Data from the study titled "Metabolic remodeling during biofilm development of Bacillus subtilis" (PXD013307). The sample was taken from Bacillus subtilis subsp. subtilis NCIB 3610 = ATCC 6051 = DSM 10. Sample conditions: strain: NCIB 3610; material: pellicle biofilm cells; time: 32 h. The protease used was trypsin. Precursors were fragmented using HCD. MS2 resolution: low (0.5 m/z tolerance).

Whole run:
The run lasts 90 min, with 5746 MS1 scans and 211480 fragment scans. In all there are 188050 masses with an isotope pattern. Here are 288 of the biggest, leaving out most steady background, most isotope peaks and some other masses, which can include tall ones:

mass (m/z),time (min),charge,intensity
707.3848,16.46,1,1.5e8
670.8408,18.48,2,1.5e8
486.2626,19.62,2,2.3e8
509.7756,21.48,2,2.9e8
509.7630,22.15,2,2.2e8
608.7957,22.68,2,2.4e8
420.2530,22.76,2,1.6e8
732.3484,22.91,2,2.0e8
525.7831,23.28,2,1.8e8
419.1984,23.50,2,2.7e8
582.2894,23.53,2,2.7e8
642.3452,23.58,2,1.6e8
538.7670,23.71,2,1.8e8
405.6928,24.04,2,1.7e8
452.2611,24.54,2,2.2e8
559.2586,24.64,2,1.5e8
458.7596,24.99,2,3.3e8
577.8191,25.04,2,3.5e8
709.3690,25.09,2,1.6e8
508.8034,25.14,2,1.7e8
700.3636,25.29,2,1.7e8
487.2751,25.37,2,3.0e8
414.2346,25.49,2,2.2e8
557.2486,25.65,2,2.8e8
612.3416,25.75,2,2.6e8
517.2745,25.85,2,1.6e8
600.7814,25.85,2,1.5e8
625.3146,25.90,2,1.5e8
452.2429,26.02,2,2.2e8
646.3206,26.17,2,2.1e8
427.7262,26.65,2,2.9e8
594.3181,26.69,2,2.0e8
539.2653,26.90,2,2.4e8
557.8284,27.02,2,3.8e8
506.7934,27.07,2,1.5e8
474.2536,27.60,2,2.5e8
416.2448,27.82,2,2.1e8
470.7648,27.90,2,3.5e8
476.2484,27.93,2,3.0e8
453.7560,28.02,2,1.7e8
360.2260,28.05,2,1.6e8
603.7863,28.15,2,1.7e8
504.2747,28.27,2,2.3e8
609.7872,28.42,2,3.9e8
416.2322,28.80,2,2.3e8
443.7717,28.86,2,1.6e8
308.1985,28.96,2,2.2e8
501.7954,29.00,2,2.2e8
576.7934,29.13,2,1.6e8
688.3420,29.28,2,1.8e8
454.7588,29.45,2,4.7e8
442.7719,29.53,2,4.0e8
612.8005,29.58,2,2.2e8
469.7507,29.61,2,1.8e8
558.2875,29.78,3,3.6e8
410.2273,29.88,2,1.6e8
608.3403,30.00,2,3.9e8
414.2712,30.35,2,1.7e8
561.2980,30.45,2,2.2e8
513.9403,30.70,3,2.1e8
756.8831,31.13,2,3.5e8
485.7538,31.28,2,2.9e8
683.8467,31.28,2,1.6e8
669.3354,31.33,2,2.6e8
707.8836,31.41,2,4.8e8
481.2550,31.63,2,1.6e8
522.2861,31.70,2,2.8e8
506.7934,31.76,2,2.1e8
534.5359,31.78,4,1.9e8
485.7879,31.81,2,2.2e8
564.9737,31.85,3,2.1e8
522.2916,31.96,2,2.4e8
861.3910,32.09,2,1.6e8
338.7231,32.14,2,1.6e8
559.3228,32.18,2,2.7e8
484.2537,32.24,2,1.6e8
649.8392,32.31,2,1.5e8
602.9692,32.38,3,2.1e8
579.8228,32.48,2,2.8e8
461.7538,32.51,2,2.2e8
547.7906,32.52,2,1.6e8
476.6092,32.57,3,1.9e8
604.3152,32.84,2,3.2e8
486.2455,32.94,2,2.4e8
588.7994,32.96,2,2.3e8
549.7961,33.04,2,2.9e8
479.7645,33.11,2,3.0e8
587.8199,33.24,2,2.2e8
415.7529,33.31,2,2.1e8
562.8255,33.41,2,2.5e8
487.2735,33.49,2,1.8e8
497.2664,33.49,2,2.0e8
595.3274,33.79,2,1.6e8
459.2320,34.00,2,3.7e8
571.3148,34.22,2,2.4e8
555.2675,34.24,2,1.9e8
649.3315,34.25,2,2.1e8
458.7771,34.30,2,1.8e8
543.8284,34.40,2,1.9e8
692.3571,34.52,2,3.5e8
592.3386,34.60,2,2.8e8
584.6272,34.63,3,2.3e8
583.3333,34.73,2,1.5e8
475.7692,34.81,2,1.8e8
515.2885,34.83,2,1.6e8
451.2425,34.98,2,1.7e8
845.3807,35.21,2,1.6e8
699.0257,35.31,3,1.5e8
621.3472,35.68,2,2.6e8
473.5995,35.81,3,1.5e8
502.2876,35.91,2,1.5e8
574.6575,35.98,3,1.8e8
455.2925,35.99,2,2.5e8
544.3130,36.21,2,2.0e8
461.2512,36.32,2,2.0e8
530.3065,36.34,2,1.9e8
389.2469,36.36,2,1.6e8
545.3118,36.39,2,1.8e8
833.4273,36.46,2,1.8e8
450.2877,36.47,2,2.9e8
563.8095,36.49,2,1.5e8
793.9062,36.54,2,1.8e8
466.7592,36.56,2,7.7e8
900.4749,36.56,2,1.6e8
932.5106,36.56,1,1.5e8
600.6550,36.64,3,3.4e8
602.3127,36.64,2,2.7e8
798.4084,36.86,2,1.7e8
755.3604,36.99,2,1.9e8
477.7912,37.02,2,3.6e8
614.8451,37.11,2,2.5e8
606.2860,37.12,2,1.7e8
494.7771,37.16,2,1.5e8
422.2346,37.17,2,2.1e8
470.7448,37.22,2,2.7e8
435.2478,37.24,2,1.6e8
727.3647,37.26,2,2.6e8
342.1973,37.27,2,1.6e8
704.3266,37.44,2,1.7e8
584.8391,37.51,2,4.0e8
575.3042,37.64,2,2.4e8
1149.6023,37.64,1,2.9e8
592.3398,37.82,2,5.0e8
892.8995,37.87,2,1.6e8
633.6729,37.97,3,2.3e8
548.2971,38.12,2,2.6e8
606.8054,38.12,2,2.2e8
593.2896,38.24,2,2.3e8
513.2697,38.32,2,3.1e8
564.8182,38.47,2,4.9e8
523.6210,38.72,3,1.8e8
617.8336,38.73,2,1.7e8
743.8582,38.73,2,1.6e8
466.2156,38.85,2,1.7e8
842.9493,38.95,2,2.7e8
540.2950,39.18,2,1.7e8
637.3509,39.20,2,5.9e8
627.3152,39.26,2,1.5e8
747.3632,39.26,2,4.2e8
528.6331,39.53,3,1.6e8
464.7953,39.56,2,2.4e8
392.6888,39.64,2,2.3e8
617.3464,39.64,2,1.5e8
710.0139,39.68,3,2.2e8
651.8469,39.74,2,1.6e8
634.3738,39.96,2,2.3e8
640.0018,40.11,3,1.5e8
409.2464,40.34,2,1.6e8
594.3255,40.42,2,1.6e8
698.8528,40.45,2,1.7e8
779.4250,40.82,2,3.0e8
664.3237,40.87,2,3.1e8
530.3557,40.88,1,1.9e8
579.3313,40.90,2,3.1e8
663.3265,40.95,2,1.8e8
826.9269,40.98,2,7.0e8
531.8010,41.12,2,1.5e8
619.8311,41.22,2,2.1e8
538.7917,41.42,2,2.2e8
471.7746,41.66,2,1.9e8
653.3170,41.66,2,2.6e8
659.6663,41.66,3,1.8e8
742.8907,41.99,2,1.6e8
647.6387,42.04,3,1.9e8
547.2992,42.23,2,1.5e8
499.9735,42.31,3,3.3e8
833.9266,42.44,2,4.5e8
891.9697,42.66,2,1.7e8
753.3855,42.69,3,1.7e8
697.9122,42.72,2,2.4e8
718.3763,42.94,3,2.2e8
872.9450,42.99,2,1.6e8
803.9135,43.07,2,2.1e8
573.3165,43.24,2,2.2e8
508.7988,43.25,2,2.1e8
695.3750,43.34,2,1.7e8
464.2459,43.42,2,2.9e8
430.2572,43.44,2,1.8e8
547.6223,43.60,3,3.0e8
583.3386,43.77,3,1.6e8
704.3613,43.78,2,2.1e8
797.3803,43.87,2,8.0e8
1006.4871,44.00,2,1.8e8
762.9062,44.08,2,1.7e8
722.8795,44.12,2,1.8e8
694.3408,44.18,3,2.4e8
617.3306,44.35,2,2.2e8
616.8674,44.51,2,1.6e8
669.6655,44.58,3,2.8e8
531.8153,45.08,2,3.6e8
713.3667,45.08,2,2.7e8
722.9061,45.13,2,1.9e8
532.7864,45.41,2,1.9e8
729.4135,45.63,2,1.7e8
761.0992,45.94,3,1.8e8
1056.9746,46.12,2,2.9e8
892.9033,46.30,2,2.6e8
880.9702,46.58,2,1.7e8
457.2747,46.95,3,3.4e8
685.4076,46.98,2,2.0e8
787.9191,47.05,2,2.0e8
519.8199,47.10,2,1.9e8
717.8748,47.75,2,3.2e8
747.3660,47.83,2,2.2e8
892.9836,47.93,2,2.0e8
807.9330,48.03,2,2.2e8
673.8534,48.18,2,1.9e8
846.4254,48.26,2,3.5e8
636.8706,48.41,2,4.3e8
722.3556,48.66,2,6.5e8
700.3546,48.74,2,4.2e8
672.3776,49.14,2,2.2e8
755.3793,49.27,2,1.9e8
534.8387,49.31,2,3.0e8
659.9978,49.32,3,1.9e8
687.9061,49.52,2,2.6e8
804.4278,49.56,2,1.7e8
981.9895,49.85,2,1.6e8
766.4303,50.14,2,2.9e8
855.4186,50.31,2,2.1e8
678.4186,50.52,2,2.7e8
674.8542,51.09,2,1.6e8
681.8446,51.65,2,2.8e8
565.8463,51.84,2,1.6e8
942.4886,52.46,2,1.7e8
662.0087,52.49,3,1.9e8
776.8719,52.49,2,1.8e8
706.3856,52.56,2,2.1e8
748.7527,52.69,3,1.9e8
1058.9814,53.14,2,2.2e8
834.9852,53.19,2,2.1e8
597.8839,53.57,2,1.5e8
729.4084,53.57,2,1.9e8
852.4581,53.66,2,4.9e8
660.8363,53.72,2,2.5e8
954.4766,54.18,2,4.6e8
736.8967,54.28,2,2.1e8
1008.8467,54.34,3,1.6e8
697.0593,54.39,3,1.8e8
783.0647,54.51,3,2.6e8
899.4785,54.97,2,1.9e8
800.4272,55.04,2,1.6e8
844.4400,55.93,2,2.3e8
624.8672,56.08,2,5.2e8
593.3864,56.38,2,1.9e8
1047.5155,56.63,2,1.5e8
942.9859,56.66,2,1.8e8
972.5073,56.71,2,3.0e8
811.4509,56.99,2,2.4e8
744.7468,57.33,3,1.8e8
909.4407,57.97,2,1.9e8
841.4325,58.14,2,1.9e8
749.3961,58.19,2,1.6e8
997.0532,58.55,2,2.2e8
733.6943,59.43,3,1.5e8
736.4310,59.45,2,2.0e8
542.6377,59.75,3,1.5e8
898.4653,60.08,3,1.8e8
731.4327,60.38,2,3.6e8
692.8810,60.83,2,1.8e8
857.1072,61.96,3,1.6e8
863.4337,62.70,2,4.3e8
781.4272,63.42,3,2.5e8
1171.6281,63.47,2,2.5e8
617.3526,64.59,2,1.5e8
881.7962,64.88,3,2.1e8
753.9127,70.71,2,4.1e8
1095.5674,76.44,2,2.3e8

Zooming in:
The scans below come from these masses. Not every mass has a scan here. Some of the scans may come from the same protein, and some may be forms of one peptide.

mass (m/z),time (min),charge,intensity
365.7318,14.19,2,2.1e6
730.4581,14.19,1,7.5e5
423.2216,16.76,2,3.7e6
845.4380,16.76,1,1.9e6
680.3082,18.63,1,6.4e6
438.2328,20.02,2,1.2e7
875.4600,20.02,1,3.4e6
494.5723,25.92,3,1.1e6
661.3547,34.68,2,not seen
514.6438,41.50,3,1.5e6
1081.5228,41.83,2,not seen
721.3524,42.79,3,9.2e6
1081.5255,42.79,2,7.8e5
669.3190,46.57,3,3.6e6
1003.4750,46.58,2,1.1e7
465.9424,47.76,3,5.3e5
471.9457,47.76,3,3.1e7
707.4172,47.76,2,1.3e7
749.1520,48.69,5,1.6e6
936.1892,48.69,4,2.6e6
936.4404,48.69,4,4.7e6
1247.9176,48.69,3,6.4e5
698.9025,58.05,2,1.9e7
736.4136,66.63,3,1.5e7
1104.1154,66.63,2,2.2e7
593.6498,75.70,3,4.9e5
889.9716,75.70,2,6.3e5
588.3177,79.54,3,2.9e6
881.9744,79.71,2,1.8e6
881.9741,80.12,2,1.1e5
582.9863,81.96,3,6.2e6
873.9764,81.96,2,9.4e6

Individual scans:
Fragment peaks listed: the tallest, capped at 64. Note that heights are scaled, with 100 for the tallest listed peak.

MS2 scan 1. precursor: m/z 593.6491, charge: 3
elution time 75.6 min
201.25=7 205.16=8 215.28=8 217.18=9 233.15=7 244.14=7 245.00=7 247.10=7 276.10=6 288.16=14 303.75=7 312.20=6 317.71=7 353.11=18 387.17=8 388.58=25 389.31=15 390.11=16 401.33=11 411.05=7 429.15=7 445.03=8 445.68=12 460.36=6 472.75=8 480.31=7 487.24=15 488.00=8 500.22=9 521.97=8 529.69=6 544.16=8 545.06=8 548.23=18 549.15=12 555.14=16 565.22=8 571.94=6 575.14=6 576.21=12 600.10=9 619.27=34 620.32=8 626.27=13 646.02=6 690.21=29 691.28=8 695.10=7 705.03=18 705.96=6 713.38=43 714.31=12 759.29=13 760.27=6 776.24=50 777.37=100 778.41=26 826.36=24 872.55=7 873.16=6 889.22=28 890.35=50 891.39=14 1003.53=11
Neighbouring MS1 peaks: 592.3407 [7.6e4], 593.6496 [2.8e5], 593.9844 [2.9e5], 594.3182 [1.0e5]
Peptide: GM[+15.9949]ANPFAAILSAAM[+15.9949]LLR, confident, 99%
Source protein: 3-isopropylmalate dehydrogenase (leuB, P05645)
Peak annotations:
- y3 2+, 201.25
- b2, 205.16
- b3, 276.10
- y2, 288.16
- b8 2+, 388.58
- b4, 390.11
- y3, 401.33
- b9 2+, 445.03
- b5, 487.24
- y4, 548.23
- y5, 619.27
- y5 13C, 620.32
- y6, 690.21
- y6 13C, 691.28
- b7, 705.03
- b7 13C, 705.96
- y7-H2O or b8-NH3, 759.29
- b8, 776.24
- y7, 777.37
- y7 13C, 778.41
- b9, 889.22
- y8, 890.35
- y8 13C, 891.39
- y9, 1003.53

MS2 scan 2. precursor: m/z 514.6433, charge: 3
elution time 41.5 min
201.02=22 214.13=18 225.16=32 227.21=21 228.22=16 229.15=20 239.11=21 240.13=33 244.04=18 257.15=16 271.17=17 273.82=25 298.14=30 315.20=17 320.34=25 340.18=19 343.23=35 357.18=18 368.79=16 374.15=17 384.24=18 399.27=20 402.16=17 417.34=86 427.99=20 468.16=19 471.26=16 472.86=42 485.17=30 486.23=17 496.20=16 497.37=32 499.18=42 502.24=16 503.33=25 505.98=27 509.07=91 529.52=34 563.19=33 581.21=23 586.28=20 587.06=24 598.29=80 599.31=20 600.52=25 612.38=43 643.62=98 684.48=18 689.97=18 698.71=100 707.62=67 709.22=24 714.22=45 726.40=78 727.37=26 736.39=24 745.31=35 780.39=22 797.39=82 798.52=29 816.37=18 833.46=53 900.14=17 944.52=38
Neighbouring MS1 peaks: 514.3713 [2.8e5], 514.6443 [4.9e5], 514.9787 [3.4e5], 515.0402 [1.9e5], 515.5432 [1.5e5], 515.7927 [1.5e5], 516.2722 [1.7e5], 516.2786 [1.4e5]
Peptide: KQLDLFANLRPVK, confident, 99%
Source protein: 3-isopropylmalate dehydrogenase (leuB, P05645)
Peak annotations:
- a2, 229.15
- b2-H2O, 239.11
- b2, 257.15
- y3, 343.23
- y7 2+, 399.27
- b4-NH3, 468.16
- y8 2+, 472.86
- b4, 485.17
- y4, 499.18
- y9 2+, 529.52
- y10 2+, 587.06
- b5, 598.29
- b5 13C, 599.31
- b10 2+, 600.52
- y5, 612.38
- y11 2+, 643.62
- y12 2+, 707.62
- y6, 726.40
- b6, 745.31
- y7-NH3, 780.39
- y7, 797.39
- y7 13C, 798.52
- b7, 816.37
- y8, 944.52

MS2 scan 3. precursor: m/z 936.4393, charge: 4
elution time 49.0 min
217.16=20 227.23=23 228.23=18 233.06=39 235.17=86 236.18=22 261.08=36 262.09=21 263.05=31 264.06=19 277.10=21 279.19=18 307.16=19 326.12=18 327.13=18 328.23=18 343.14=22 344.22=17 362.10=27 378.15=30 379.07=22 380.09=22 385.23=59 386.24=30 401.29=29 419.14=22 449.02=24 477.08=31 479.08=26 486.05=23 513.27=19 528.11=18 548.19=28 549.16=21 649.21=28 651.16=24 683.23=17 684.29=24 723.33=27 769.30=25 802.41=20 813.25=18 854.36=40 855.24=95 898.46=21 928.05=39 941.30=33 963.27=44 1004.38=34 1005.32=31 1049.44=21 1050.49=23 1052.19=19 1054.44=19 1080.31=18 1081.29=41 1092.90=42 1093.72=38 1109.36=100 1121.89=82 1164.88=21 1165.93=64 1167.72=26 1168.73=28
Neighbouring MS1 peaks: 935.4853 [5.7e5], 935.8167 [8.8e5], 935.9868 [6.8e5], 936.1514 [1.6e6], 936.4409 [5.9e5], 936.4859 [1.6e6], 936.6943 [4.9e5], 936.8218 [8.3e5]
Peptide: FNHEFEFEYGLIGGAAIDEHHNPLPEETVAAC[+57.0215]K via the M+1 peak, possible, 40%; FNHEFEFEYGLIGGAAIDEHHN[+0.9840]PLPEETVAAC[+57.0215]K, unlikely, 35%
Source protein: 3-isopropylmalate dehydrogenase (leuB, P05645), if the peptide is right
Peak annotations, assuming the first:
- y2, 307.16
- y3, 378.15
- y4, 449.02
- b4, 528.11
- y5, 548.19
- y6, 649.21
- y9, 1004.38
- b8 or y20 2+, 1080.31
- y22 2+, 1164.88

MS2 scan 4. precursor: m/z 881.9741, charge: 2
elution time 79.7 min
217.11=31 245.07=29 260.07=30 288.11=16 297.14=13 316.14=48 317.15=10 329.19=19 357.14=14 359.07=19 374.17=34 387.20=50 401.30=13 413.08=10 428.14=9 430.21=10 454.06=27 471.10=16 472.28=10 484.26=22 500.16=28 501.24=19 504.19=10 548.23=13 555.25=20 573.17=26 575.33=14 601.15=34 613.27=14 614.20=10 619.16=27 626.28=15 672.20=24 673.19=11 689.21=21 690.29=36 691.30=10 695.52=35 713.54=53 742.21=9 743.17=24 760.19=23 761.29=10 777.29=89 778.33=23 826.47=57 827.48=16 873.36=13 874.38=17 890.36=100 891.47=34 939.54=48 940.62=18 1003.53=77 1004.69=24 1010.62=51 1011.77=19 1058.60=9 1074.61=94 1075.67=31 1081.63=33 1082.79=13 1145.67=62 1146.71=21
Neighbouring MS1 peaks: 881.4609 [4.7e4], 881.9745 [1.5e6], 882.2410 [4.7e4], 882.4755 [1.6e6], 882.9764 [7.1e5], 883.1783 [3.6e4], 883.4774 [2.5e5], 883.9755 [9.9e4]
Compared with scan 1, this peptide measures about 15.99 Da lighter. Recurring here: that scan's y2, y3, y4, y5, y6, y7, y8 and y9. Shifted by that mass: scan 1's b3 to 260.07, b4 to 374.17, b5 to 471.10, b7 to 689.21, b8 to 760.19.
Peptide: GMANPFAAILSAAM[+15.9949]LLR, confident, 99%
Source protein: 3-isopropylmalate dehydrogenase (leuB, P05645)
Peak annotations:
- b3, 260.07
- y2, 288.11
- b4-NH3, 357.14
- b4, 374.17
- y3, 401.30
- b5-NH3, 454.06
- b5, 471.10
- y4, 548.23
- b6-NH3 or y5-H2O, 601.15
- y5, 619.16
- b7-NH3, 672.20
- b7-NH3 13C, 673.19
- b7, 689.21
- y6, 690.29
- y6 13C, 691.30
- y13 2+, 695.52
- b8-H2O, 742.21
- b8-NH3, 743.17
- b8, 760.19
- b8 13C, 761.29
- y7, 777.29
- y7 13C, 778.33
- y8, 890.36
- y8 13C, 891.47
- y9, 1003.53
- y9 13C, 1004.69
- y10, 1074.61
- y10 13C, 1075.67
- y11, 1145.67
- y11 13C, 1146.71

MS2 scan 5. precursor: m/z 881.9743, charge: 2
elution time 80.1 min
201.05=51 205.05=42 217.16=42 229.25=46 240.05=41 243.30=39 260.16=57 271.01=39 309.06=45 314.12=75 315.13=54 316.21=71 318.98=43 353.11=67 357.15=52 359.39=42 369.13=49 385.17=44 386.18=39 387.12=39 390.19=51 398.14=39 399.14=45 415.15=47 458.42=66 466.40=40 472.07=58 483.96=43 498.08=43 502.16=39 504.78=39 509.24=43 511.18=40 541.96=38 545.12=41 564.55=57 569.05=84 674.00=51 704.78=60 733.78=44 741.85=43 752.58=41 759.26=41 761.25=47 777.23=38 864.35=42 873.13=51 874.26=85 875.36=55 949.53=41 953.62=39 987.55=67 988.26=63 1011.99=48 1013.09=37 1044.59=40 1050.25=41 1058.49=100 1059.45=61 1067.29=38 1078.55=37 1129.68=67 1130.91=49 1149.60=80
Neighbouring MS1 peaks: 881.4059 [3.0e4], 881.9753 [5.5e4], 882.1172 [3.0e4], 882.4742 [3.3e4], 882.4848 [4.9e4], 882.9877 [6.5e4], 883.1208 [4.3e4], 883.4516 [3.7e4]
Against scan 1, this peptide measures about 15.99 Da lighter. The peaks in common include scan 1's b2 and b4. Moved by the same mass: scan 1's y7 to 761.25, y8 to 874.26, y9 to 987.55.
Peptide: GM[+15.9949]ANPFAAILSAAMLLR, confident, 99%
Source protein: 3-isopropylmalate dehydrogenase (leuB, P05645)
Peak annotations:
- b2, 205.05
- b4, 390.19
- y7, 761.25
- prec-H2O 2+, 873.13
- y8, 874.26
- y8 13C, 875.36
- y9, 987.55
- y10, 1058.49
- y10 13C, 1059.45
- y11, 1129.68

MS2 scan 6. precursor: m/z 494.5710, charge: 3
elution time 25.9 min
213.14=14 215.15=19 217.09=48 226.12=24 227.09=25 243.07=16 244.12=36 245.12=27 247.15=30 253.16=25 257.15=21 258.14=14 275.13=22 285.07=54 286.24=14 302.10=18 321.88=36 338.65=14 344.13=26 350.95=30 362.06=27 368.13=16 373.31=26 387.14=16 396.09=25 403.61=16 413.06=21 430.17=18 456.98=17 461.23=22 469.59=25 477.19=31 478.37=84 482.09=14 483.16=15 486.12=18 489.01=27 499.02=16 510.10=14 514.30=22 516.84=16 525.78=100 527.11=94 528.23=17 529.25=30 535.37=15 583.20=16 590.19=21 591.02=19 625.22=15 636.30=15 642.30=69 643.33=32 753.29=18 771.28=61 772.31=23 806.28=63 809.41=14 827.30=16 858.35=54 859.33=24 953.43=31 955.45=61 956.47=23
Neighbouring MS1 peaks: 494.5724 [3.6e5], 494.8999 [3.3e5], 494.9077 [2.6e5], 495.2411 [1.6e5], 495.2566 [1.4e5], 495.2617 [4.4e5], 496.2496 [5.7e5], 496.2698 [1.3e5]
Peptide: WDQ[-17.0265]NPSELRPEK, possible, 60%; WDQN[-17.0265]PSELRPEK, unlikely, 15%
Source protein: 3-isopropylmalate dehydrogenase (leuB, P05645), if the peptide is right
Peak annotations, assuming the first:
- b2, 302.10
- y5 2+, 321.88
- b3-NH3, 396.09
- b3, 413.06
- y7 2+, 430.17
- b8 2+, 477.19
- y8 2+, 478.37
- b4-NH3, 510.10
- b4, 527.11
- b4 13C, 528.23
- y4, 529.25
- y9 2+, 535.37
- y5, 642.30
- y5 13C, 643.33
- y6, 771.28
- y6 13C, 772.31
- y7, 858.35
- y7 13C, 859.33
- b8, 953.43
- y8, 955.45
- y8 13C, 956.47

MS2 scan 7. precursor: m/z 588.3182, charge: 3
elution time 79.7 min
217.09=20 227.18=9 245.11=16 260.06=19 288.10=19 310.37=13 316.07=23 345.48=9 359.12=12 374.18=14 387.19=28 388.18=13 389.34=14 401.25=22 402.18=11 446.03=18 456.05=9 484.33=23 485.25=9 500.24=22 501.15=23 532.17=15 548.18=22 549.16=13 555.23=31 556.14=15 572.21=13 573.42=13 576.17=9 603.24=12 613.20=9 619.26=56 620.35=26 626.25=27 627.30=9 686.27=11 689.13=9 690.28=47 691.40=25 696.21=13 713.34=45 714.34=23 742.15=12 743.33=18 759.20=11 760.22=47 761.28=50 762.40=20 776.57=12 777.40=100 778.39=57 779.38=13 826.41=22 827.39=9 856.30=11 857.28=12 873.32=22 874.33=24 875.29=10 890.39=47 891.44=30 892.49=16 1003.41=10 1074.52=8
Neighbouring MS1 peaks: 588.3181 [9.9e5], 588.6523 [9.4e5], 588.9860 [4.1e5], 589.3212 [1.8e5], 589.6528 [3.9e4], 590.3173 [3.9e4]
Same neutral mass as scan 4, in a different charge state and at about the same time. The peaks in common include that scan's y3, y4, y5, y6, y7, y8, y9 and y10.
Peptide: GMANPFAAILSAAM[+15.9949]LLR, confident, 99%
Source protein: 3-isopropylmalate dehydrogenase (leuB, P05645)
Peak annotations:
- b3, 260.06
- y2, 288.10
- b4, 374.18
- y7 2+, 389.34
- y3, 401.25
- y4, 548.18
- y5, 619.26
- y5 13C, 620.35
- b7, 689.13
- y6, 690.28
- y6 13C, 691.40
- b8, 760.22
- y7, 777.40
- y7 13C, 778.39
- b9, 873.32
- y8, 890.39
- y8 13C, 891.44
- y9, 1003.41
- y10, 1074.52

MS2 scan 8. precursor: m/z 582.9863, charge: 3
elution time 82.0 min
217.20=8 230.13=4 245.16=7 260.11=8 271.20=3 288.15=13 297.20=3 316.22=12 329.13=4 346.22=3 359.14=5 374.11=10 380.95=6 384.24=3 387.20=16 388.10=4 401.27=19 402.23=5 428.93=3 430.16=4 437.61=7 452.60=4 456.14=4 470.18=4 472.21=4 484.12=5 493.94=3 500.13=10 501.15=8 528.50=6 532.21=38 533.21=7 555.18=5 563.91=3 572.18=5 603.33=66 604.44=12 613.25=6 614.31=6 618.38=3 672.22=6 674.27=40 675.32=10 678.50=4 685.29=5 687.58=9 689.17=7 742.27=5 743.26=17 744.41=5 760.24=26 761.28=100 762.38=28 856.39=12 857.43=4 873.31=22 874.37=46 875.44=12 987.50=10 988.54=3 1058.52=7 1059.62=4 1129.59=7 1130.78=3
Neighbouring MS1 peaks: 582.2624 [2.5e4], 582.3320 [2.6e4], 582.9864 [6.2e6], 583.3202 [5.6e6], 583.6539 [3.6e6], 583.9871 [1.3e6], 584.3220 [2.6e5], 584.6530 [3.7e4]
Against scan 7, this peptide measures about 16.00 Da lighter. Recurring here: that scan's b3, b4, b7, b8, b9, y2 and y3. Shifted by that mass: scan 7's y4 to 532.21, y5 to 603.33, y6 to 674.27, y7 to 761.28, y8 to 874.37.
Peptide: GMANPFAAILSAAMLLR, confident, 99%
Source protein: 3-isopropylmalate dehydrogenase (leuB, P05645)
Peak annotations:
- b3, 260.11
- y2, 288.15
- b4, 374.11
- y3, 401.27
- y3 13C, 402.23
- y4, 532.21
- y4 13C, 533.21
- y5, 603.33
- y5 13C, 604.44
- b7-NH3, 672.22
- y6, 674.27
- y6 13C, 675.32
- y13 2+, 687.58
- b7, 689.17
- b8-H2O, 742.27
- b8-NH3 or y7-H2O, 743.26
- b8, 760.24
- y7, 761.28
- y7 13C, 762.38
- y8-H2O or b9-NH3, 856.39
- b9, 873.31
- y8, 874.37
- y8 13C, 875.44
- y9, 987.50
- y9 13C, 988.54
- y10, 1058.52
- y10 13C, 1059.62
- y11, 1129.59
- y11 13C, 1130.78

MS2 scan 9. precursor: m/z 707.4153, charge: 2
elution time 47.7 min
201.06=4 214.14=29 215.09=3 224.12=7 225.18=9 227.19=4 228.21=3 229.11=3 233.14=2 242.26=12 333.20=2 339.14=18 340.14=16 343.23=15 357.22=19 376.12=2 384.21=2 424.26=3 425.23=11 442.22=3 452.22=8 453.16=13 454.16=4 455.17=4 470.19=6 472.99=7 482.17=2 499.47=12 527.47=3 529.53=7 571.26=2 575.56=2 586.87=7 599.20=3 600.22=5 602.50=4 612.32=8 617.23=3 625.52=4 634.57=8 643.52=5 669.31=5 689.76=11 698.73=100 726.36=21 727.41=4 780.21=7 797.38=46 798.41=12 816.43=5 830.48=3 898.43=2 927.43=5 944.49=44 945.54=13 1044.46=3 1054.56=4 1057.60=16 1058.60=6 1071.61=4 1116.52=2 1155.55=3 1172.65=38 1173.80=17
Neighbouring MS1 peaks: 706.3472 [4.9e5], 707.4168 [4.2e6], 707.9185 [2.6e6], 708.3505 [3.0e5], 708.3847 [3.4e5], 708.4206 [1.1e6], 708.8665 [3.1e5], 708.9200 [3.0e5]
Relative to scan 2, this peptide measures about 128.09 Da lighter. The peaks in common include that scan's y3, y4, y5, y6, y7, y8, y10 2+ and y11 2+. Moved by the same mass: scan 2's b4 to 357.22 (b3 here), b5 to 470.19 (b4 here), b6 to 617.23 (b5 here).
Peptide: QLDLFANLRPVK, confident, 99%
Source protein: 3-isopropylmalate dehydrogenase (leuB, P05645)
Peak annotations:
- a2, 214.14
- b2-H2O, 224.12
- b2-NH3, 225.18
- y2-NH3, 229.11
- b2, 242.26
- b3-H2O, 339.14
- y3, 343.23
- b3, 357.22
- a4, 442.22
- b4-H2O, 452.22
- b4-NH3, 453.16
- b4-NH3 13C, 454.16
- b4, 470.19
- y4, 499.47
- y10 2+, 586.87
- b5-H2O, 599.20
- b5-NH3, 600.22
- y5, 612.32
- b5, 617.23
- y11 2+, 643.52
- prec-H2O 2+, 698.73
- y6, 726.36
- y6 13C, 727.41
- y7, 797.38
- y7 13C, 798.41
- b8-NH3, 898.43
- y8-NH3, 927.43
- y8, 944.49
- y8 13C, 945.54
- b9-NH3, 1054.56
- y9, 1057.60
- y9 13C, 1058.60
- b9, 1071.61
- y10-NH3, 1155.55
- y10, 1172.65
- y10 13C, 1173.80

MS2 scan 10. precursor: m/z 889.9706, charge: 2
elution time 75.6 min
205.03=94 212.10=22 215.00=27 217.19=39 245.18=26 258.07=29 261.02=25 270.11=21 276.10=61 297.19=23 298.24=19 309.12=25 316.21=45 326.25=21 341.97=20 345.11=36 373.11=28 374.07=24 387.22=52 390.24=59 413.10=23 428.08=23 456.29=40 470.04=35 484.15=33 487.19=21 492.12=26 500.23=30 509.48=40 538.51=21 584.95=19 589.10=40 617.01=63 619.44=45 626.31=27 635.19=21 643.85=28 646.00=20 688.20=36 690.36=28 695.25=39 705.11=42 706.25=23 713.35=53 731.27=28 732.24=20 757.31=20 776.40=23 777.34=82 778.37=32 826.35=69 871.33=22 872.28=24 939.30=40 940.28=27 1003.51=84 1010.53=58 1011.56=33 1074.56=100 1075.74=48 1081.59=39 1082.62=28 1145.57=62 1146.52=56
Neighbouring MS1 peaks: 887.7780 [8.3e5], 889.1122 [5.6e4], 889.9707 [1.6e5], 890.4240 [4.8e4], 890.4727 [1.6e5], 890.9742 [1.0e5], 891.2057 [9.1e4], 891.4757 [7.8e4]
Same neutral mass as scan 1, at another charge and at about the same time. Recurring here: scan 1's b3, b5, b7, b8, y5, y6, y7 and y9.
Peptide: GM[+15.9949]ANPFAAILSAAM[+15.9949]LLR, confident, 99%
Source protein: 3-isopropylmalate dehydrogenase (leuB, P05645)
Peak annotations:
- b2, 205.03
- b3-H2O, 258.07
- y2-H2O, 270.11
- b3, 276.10
- b4-NH3, 373.11
- b5, 487.19
- y5, 619.44
- b7-NH3, 688.20
- y6, 690.36
- y13 2+, 695.25
- b7, 705.11
- b7 13C, 706.25
- b8, 776.40
- y7, 777.34
- y7 13C, 778.37
- b9-H2O, 871.33
- b9-NH3, 872.28
- y9, 1003.51
- y10, 1074.56
- y10 13C, 1075.74
- y11, 1145.57
- y11 13C, 1146.52

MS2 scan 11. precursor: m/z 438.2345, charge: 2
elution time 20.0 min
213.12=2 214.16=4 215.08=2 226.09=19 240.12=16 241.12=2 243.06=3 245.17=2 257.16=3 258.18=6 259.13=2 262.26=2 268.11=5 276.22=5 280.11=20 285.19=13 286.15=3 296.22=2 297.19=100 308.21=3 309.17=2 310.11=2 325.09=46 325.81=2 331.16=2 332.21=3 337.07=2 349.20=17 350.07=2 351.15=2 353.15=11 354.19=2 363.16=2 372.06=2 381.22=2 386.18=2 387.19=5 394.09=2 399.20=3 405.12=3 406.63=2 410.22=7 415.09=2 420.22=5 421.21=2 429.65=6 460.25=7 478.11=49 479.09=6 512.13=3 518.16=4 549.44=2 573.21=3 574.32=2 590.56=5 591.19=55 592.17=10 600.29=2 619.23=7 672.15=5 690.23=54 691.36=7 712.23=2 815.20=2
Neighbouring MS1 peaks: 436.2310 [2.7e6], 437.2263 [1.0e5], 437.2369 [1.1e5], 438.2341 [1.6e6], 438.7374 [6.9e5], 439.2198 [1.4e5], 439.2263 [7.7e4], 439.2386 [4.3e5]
Peptide: ANVLESSR, probable, 90%
Source protein: 3-isopropylmalate dehydrogenase (leuB, P05645)
Peak annotations:
- a3, 257.16
- b3-NH3, 268.11
- b3, 285.19
- y3, 349.20
- y3 13C, 350.07
- y4, 478.11
- y4 13C, 479.09
- y5-H2O, 573.21
- y5, 591.19
- y5 13C, 592.17
- y6, 690.23
- y6 13C, 691.36

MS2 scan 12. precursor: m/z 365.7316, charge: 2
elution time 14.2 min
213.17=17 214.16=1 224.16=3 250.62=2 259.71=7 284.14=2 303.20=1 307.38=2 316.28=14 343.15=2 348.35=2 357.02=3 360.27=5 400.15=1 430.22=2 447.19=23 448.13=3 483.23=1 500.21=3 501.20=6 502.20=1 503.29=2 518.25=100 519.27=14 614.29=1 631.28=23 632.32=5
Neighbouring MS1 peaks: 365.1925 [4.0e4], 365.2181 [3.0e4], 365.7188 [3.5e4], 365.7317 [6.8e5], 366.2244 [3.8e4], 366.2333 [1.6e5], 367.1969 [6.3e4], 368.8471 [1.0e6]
Peptide: VLASGKR, confident, 99%
Source protein: 3-isopropylmalate dehydrogenase (leuB, P05645)
Peak annotations:
- b2, 213.17
- y4 2+, 224.16
- y5 2+, 259.71
- y2, 303.20
- y6 2+, 316.28
- y3, 360.27
- y4-NH3, 430.22
- y4, 447.19
- y4 13C, 448.13
- y5-H2O, 500.21
- y5-NH3, 501.20
- y5-NH3 13C, 502.20
- y5, 518.25
- y5 13C, 519.27
- y6, 631.28
- y6 13C, 632.32

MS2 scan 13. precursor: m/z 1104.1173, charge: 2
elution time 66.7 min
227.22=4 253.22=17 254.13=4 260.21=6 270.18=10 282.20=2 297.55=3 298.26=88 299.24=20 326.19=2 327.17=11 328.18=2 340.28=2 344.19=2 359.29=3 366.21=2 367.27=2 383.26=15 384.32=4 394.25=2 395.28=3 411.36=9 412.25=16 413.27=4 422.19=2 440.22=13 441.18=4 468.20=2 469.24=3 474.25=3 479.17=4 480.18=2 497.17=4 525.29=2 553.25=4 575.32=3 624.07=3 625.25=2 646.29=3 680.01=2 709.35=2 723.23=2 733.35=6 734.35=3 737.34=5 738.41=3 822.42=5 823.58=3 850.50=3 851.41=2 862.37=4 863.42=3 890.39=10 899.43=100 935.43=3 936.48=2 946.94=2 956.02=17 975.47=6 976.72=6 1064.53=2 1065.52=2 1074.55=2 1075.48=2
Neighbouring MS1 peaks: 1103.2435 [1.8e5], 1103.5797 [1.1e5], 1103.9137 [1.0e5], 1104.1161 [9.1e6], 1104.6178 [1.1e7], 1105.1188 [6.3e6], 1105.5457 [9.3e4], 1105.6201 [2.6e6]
Peptide: IALLPGDGIGPEVLESATDVLK, confident, 99%
Source protein: 3-isopropylmalate dehydrogenase (leuB, P05645)
Peak annotations:
- y2, 260.21
- a3, 270.18
- b3, 298.26
- y3, 359.29
- a4, 383.26
- b4, 411.36
- y4, 474.25
- y5, 575.32
- y6, 646.29
- y7, 733.35
- y7 13C, 734.35
- b8, 737.34
- a9, 822.42
- b9, 850.50
- b9 13C, 851.41
- y8, 862.37
- y8 13C, 863.42
- y18 2+, 899.43
- y9, 975.47
- y10, 1074.55

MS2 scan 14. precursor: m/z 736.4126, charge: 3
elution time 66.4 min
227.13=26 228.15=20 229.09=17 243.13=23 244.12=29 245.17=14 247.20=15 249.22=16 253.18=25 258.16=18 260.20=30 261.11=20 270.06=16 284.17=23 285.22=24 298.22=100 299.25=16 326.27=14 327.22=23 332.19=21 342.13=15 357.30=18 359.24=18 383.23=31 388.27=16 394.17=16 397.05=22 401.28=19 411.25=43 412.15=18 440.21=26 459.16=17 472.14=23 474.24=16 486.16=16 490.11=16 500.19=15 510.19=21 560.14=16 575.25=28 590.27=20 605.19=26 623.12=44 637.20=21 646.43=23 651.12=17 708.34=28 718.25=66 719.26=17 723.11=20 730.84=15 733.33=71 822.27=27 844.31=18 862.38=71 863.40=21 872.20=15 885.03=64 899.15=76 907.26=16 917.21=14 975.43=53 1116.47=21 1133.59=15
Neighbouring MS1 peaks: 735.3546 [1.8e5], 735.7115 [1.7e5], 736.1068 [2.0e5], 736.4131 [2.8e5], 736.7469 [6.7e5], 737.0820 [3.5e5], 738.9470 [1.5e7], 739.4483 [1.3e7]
Same neutral mass as scan 13, at another charge and at about the same time. Shared peaks include scan 13's y3, y4, y5, y6, y7, y8, y9 and y18 2+.
Peptide: IALLPGDGIGPEVLESATDVLK, confident, 99%
Source protein: 3-isopropylmalate dehydrogenase (leuB, P05645)
Peak annotations:
- y2-NH3, 243.13
- y2, 260.20
- b3, 298.22
- y3, 359.24
- a4, 383.23
- b4, 411.25
- y4, 474.24
- y5, 575.25
- y6, 646.43
- y12 2+, 651.12
- y7, 733.33
- y8, 862.38
- y8 13C, 863.40
- y18 2+, 899.15
- y9, 975.43
- b12, 1133.59

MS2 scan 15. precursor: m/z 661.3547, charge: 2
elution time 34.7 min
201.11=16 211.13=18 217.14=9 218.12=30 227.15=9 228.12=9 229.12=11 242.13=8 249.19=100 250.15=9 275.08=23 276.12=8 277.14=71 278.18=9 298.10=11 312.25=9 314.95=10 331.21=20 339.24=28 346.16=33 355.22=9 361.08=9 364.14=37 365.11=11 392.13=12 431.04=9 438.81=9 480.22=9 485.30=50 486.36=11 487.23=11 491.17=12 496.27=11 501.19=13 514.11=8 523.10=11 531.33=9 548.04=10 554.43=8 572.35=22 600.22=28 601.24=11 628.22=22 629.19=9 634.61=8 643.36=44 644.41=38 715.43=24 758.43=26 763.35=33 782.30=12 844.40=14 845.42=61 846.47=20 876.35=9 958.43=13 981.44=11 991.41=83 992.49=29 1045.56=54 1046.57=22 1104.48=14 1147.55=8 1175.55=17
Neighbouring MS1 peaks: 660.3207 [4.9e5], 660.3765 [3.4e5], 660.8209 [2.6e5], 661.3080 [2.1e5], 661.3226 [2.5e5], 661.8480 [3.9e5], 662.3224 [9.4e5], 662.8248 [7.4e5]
Peptide: FESLSDASPLKK, confident, 99%
Source protein: 3-isopropylmalate dehydrogenase (leuB, P05645)
Peak annotations:
- a2, 249.19
- y2, 275.08
- b2, 277.14
- b3-H2O, 346.16
- b3, 364.14
- b3 13C, 365.11
- y4, 485.30
- y4 13C, 486.36
- y5, 572.35
- y6, 643.36
- y7, 758.43
- y8, 845.42
- y8 13C, 846.47
- y9, 958.43
- y10, 1045.56
- y10 13C, 1046.57
- a11, 1147.55
- b11, 1175.55

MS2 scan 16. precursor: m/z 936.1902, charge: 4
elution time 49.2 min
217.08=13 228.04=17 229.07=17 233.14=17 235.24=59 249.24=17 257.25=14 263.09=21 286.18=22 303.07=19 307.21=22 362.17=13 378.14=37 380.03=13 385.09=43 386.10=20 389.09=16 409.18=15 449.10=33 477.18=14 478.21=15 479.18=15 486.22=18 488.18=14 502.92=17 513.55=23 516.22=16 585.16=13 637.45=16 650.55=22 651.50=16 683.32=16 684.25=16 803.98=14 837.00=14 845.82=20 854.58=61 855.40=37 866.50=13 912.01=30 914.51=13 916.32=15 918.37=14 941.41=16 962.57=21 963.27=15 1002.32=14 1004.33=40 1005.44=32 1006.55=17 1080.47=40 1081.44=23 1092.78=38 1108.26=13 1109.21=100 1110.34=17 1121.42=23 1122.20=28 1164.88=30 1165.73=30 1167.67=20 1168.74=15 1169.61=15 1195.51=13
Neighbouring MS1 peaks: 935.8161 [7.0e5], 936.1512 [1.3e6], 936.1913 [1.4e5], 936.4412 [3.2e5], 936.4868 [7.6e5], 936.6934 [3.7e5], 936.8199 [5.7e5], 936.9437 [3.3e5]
Peptide: FNHEFEFEYGLIGGAAIDEHHNPLPEETVAAC[+57.0215]K, probable, 90%
Source protein: 3-isopropylmalate dehydrogenase (leuB, P05645)
Peak annotations:
- y2, 307.21
- y3, 378.14
- y4, 449.10
- y9 2+, 502.92
- y15 2+, 866.50
- y9, 1004.33
- y9 13C, 1005.44
- b8 or y20 2+, 1080.47

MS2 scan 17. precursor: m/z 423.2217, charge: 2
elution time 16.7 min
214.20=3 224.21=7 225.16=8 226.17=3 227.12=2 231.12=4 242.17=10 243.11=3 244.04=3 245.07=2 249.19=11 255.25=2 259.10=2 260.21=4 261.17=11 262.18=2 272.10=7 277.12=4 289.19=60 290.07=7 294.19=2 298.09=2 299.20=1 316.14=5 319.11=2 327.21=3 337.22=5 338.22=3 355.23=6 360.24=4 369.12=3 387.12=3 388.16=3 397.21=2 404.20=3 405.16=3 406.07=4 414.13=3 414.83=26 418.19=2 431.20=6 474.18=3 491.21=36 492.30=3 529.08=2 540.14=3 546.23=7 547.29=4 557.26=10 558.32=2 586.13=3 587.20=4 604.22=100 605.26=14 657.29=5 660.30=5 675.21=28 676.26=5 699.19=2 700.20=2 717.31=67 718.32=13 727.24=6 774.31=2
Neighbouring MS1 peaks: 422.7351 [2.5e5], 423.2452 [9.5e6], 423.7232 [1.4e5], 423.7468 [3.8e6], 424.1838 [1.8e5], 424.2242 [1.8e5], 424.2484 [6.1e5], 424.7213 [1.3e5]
Peptide: AVEDAVNK, probable, 90%
Source protein: 3-isopropylmalate dehydrogenase (leuB, P05645)
Peak annotations:
- y2-NH3, 244.04
- y2, 261.17
- a3, 272.10
- y3, 360.24
- y4, 431.20
- y5, 546.23
- a6, 557.26
- y6-H2O, 657.29
- y6, 675.21
- y6 13C, 676.26

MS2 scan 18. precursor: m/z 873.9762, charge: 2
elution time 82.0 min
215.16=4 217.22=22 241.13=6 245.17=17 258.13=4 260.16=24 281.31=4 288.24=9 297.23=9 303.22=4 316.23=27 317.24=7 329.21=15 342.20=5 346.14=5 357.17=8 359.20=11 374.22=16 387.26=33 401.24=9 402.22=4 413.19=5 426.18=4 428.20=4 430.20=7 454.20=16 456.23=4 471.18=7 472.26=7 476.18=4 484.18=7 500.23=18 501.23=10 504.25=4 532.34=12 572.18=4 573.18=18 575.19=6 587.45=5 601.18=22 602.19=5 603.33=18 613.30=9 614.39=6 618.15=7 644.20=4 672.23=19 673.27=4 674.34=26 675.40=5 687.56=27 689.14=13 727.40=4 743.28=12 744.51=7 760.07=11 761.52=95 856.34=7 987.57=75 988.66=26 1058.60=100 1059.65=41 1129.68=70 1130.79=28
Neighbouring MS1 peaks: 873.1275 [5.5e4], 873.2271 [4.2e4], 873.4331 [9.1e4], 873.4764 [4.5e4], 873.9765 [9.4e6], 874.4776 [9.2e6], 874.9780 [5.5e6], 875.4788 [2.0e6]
The same neutral mass as scan 8, in a different charge state and at about the same time. Recurring here: that scan's y4, y5, y6, y7, y9, y10, y11 and y13 2+.
Peptide: GMANPFAAILSAAMLLR, confident, 99%
Source protein: 3-isopropylmalate dehydrogenase (leuB, P05645)
Peak annotations:
- b3, 260.16
- y2, 288.24
- a4, 346.14
- b4-NH3, 357.17
- b4, 374.22
- y3, 401.24
- b5-NH3, 454.20
- b5, 471.18
- y4, 532.34
- b6-NH3, 601.18
- b6-NH3 13C, 602.19
- y5, 603.33
- b6, 618.15
- b7-NH3, 672.23
- b7-NH3 13C, 673.27
- y6, 674.34
- y6 13C, 675.40
- y13 2+, 687.56
- b8-NH3, 743.28
- y7, 761.52
- b9-NH3, 856.34
- y9, 987.57
- y9 13C, 988.66
- y10, 1058.60
- y10 13C, 1059.65
- y11, 1129.68
- y11 13C, 1130.79

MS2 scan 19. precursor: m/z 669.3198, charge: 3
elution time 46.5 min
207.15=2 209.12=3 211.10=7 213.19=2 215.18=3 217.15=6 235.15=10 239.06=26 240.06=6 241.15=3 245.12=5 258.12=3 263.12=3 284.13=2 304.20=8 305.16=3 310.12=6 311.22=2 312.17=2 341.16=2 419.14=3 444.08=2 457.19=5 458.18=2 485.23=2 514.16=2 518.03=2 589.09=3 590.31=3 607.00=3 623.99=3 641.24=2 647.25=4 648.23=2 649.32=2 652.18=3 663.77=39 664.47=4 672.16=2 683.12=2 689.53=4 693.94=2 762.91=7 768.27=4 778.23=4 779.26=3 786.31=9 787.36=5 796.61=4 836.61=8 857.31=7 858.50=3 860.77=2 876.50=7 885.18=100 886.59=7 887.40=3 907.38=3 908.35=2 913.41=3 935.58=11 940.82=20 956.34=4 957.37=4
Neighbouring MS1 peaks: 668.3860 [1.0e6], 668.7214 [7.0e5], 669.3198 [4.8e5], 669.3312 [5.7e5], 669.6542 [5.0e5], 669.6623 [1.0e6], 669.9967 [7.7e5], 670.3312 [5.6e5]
Peptide: YVNTEGEQEAVDTLFYK, confident, 99%
Source protein: 3-isopropylmalate dehydrogenase (leuB, P05645)
Peak annotations:
- a2, 235.15
- b2, 263.12
- y2, 310.12
- y3, 457.19
- y6, 786.31
- y6 13C, 787.36
- y7, 885.18

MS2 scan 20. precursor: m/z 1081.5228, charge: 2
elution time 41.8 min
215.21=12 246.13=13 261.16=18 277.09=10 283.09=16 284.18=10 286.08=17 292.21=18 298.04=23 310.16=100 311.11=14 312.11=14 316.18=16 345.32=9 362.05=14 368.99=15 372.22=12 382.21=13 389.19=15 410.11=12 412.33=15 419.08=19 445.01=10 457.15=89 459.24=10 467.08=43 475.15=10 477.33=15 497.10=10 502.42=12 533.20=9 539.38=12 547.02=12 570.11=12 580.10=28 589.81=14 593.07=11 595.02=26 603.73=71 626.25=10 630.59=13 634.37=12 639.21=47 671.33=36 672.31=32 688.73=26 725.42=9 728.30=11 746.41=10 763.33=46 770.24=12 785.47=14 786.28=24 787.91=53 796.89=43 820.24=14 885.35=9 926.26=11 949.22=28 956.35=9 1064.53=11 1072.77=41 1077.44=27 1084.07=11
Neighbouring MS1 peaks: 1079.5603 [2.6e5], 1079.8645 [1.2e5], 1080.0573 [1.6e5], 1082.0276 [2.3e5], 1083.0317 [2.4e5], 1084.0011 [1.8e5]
Against scan 19, the neutral mass is about 156.09 Da heavier. Recurring here: scan 19's y2, y3, y6 and y7. Moved by the same mass: that scan's b2 to 419.08 (b3 here).
Peptide: RYVNTEGEQEAVDTLFYK, confident, 99%
Source protein: 3-isopropylmalate dehydrogenase (leuB, P05645)
Peak annotations:
- a2, 292.21
- y2, 310.16
- b3, 419.08
- y3, 457.15
- b4, 533.20
- b10 2+, 603.73
- b5, 634.37
- b11 2+, 639.21
- y5, 671.33
- b13 2+ or b6-NH3, 746.41
- b6, 763.33
- y6, 786.28
- b14 2+, 796.89
- b7, 820.24
- y7, 885.35
- y8, 956.35
- prec-H2O 2+, 1072.77
- b9, 1077.44

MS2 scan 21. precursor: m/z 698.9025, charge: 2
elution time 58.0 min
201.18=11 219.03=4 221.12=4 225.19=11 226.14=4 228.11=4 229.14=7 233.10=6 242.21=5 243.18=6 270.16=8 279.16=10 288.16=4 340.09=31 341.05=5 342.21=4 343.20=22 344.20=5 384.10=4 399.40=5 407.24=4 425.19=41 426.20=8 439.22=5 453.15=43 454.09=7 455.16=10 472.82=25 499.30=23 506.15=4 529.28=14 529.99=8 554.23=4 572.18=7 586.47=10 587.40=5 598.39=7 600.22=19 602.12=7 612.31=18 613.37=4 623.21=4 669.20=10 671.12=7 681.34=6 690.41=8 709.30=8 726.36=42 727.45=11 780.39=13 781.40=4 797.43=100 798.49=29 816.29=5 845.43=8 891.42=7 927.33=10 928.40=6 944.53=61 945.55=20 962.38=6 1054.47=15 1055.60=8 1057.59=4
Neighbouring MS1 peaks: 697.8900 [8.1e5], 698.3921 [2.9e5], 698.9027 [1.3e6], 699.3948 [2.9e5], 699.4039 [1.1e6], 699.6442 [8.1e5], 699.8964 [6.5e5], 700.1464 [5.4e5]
Relative to scan 9, the neutral mass is about 17.03 Da lighter. Recurring here: scan 9's y3, y4, y5, y6, y7, y8 and y9. Moved by the same mass: that scan's b2 to 225.19, b3 to 340.09, b4 to 453.15, b5 to 600.22, b9 to 1054.47.
Peptide: [-17.0265]-QLDLFANLRPVK, confident, 99%
Source protein: 3-isopropylmalate dehydrogenase (leuB, P05645)
Peak annotations:
- b2, 225.19
- y2-H2O, 228.11
- y2-NH3, 229.14
- b3, 340.09
- y3, 343.20
- a4, 425.19
- b4, 453.15
- b4 13C, 454.09
- y8 2+, 472.82
- y4, 499.30
- y9 2+, 529.28
- a5, 572.18
- b5, 600.22
- y5, 612.31
- y5 13C, 613.37
- y6-NH3, 709.30
- y6, 726.36
- y6 13C, 727.45
- y7-NH3, 780.39
- y7-NH3 13C, 781.40
- y7, 797.43
- y7 13C, 798.49
- y8, 944.53
- y8 13C, 945.55
- b9, 1054.47
- b9 13C, 1055.60
- y9, 1057.59

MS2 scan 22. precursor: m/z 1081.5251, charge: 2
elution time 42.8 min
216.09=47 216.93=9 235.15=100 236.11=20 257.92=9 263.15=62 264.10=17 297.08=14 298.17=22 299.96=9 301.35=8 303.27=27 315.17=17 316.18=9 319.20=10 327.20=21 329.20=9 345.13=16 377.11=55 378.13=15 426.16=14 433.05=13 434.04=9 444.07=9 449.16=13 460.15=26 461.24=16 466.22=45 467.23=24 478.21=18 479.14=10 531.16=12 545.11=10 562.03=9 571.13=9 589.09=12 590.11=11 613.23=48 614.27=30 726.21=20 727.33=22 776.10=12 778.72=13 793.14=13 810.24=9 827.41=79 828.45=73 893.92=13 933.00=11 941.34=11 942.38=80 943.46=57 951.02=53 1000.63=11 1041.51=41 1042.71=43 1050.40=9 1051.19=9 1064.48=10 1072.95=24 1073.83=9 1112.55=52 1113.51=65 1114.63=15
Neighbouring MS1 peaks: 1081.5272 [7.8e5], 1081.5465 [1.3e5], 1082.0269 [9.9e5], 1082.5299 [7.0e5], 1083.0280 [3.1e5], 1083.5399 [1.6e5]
Against scan 19, the neutral mass is about 156.10 Da heavier. The peaks in common include scan 19's b2. Moved by the same mass: that scan's y2 to 466.22 (y3 here), y3 to 613.23 (y4 here), y6 to 942.38 (y7 here), y7 to 1041.51 (y8 here).
Peptide: YVNTEGEQEAVDTLFYKR, confident, 99%
Source protein: 3-isopropylmalate dehydrogenase (leuB, P05645)
Peak annotations:
- a2, 235.15
- b2, 263.15
- y2, 303.27
- b3, 377.11
- b3 13C, 378.13
- y3-NH3, 449.16
- b4-H2O, 460.15
- y3, 466.22
- b4, 478.21
- y4, 613.23
- b7, 793.14
- y6, 827.41
- y7, 942.38
- y7 13C, 943.46
- y8, 1041.51
- b9, 1050.40
- y9, 1112.55

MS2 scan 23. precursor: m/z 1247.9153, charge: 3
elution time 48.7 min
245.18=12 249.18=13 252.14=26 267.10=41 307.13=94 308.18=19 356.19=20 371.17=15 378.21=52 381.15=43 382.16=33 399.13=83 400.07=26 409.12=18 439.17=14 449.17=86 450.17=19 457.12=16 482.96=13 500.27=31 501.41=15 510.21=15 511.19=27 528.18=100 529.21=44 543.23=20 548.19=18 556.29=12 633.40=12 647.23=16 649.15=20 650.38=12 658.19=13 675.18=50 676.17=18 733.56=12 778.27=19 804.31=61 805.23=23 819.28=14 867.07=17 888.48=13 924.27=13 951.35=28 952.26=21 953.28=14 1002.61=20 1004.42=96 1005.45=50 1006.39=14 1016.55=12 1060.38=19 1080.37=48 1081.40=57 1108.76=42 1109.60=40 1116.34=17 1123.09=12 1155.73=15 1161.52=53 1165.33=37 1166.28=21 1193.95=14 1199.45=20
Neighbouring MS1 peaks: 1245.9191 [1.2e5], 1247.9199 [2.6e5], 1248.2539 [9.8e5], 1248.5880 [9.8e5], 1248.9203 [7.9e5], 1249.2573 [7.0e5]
The same neutral mass as scan 16, at another charge and at about the same time. Shared peaks include scan 16's y2, y3, y4 and y9.
Peptide: FNHEFEFEYGLIGGAAIDEHHNPLPEETVAAC[+57.0215]K, confident, 99%
Source protein: 3-isopropylmalate dehydrogenase (leuB, P05645)
Peak annotations:
- y2, 307.13
- a3, 371.17
- y3, 378.21
- b3-H2O, 381.15
- b3, 399.13
- b3 13C, 400.07
- y4, 449.17
- y4 13C, 450.17
- b4-H2O, 510.21
- b4-NH3, 511.19
- b4, 528.18
- b4 13C, 529.21
- y5, 548.19
- a5, 647.23
- y6, 649.15
- b5-NH3, 658.19
- b5, 675.18
- b5 13C, 676.17
- y13 2+ or y21-H2O 3+, 733.56
- y7, 778.27
- b6, 804.31
- b6 13C, 805.23
- b7, 951.35
- b7 13C, 952.26
- y9, 1004.42
- y9 13C, 1005.45
- b8, 1080.37
- y21 2+, 1108.76
- y22 2+, 1165.33

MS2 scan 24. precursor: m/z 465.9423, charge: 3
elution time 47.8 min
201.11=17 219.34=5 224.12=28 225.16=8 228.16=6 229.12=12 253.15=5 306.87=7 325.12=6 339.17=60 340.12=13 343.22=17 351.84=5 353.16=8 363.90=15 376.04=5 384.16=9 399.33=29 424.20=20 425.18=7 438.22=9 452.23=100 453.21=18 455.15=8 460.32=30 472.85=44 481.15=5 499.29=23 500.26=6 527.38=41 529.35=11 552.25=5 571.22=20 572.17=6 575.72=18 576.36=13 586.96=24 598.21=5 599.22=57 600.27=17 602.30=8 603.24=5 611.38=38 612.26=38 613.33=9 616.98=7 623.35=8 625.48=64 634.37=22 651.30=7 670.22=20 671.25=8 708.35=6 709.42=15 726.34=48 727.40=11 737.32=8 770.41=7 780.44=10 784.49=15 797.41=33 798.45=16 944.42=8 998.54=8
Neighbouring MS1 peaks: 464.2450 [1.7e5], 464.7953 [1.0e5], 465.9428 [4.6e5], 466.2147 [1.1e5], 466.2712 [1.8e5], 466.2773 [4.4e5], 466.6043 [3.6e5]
Against scan 9, the neutral mass is about 18.01 Da lighter. Recurring here: scan 9's y3, y4, y5, y6, y7 and y8. Shifted by that mass, divided by the ion's charge: that scan's b3 to 339.17, b4 to 452.23, b5 to 599.22, y11 2+ to 634.37.
Peptide: QLD[-18.0106]LFANLRPVK, probable, 85%
Source protein: 3-isopropylmalate dehydrogenase (leuB, P05645)
Peak annotations:
- b2-H2O, 224.12
- y2-H2O, 228.16
- y2-NH3, 229.12
- y5 2+, 306.87
- y3-H2O, 325.12
- b3, 339.17
- y3, 343.22
- y6 2+, 363.90
- y7 2+, 399.33
- a4, 424.20
- b4, 452.23
- b4 13C, 453.21
- y8 2+, 472.85
- y4-H2O, 481.15
- y4, 499.29
- y4 13C, 500.26
- b9 2+, 527.38
- y9 2+, 529.35
- a5, 571.22
- b10 2+, 575.72
- b5, 599.22
- b5 13C, 600.27
- y5, 612.26
- y5 13C, 613.33
- b11 2+, 625.48
- y11 2+, 634.37
- b6, 670.22
- b6 13C, 671.25
- y6, 726.34
- y6 13C, 727.40
- y7-NH3, 780.44
- b7, 784.49
- y7, 797.41
- y7 13C, 798.45
- y8, 944.42

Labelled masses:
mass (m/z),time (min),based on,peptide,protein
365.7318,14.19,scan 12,VLASGKR,leuB
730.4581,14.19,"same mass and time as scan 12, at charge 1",VLASGKR,leuB
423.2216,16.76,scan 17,AVEDAVNK,leuB
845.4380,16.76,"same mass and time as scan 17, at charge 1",AVEDAVNK,leuB
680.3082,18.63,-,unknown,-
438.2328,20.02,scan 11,ANVLESSR,leuB
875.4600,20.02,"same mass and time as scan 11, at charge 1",ANVLESSR,leuB
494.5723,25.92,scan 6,WDQ[-17.0265]NPSELRPEK (uncertain),"leuB, if the peptide is right"
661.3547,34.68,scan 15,FESLSDASPLKK,leuB
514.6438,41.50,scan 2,KQLDLFANLRPVK,leuB
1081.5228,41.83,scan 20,RYVNTEGEQEAVDTLFYK,leuB
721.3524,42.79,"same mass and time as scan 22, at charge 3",YVNTEGEQEAVDTLFYKR,leuB
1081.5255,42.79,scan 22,YVNTEGEQEAVDTLFYKR,leuB
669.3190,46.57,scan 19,YVNTEGEQEAVDTLFYK,leuB
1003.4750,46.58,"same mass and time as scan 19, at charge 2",YVNTEGEQEAVDTLFYK,leuB
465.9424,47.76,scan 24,QLD[-18.0106]LFANLRPVK,leuB
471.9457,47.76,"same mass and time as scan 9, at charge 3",QLDLFANLRPVK,leuB
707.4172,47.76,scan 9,QLDLFANLRPVK,leuB
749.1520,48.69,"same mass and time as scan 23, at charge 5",FNHEFEFEYGLIGGAAIDEHHNPLPEETVAAC[+57.0215]K,leuB
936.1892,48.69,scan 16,FNHEFEFEYGLIGGAAIDEHHNPLPEETVAAC[+57.0215]K,leuB
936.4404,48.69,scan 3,FNHEFEFEYGLIGGAAIDEHHNPLPEETVAAC[+57.0215]K via the M+1 peak (only a guess),"leuB, if the peptide is right"
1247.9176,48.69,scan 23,FNHEFEFEYGLIGGAAIDEHHNPLPEETVAAC[+57.0215]K,leuB
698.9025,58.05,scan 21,[-17.0265]-QLDLFANLRPVK,leuB
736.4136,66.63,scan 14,IALLPGDGIGPEVLESATDVLK,leuB
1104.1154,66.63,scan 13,IALLPGDGIGPEVLESATDVLK,leuB
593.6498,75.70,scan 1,GM[+15.9949]ANPFAAILSAAM[+15.9949]LLR,leuB
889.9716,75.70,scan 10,GM[+15.9949]ANPFAAILSAAM[+15.9949]LLR,leuB
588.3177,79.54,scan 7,GMANPFAAILSAAM[+15.9949]LLR,leuB
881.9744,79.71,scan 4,GMANPFAAILSAAM[+15.9949]LLR,leuB
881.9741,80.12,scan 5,GM[+15.9949]ANPFAAILSAAMLLR,leuB
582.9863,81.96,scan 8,GMANPFAAILSAAMLLR,leuB
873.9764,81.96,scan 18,GMANPFAAILSAAMLLR,leuB

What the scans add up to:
- Scans 1, 2, 4, 5, 7, 8, 9, 10, 11, 12, 13, 14, 15, 16, 17, 18, 19, 20, 21, 22, 23 and 24: 12 peptides of 3-isopropylmalate dehydrogenase (leuB, P05645). These scans cover residues 5-26, 32-64, 97-109, 111-122, 148-166, 193-200, 291-307 and 318-332 of its 365 residues. Scans 3 and 6 may belong here too.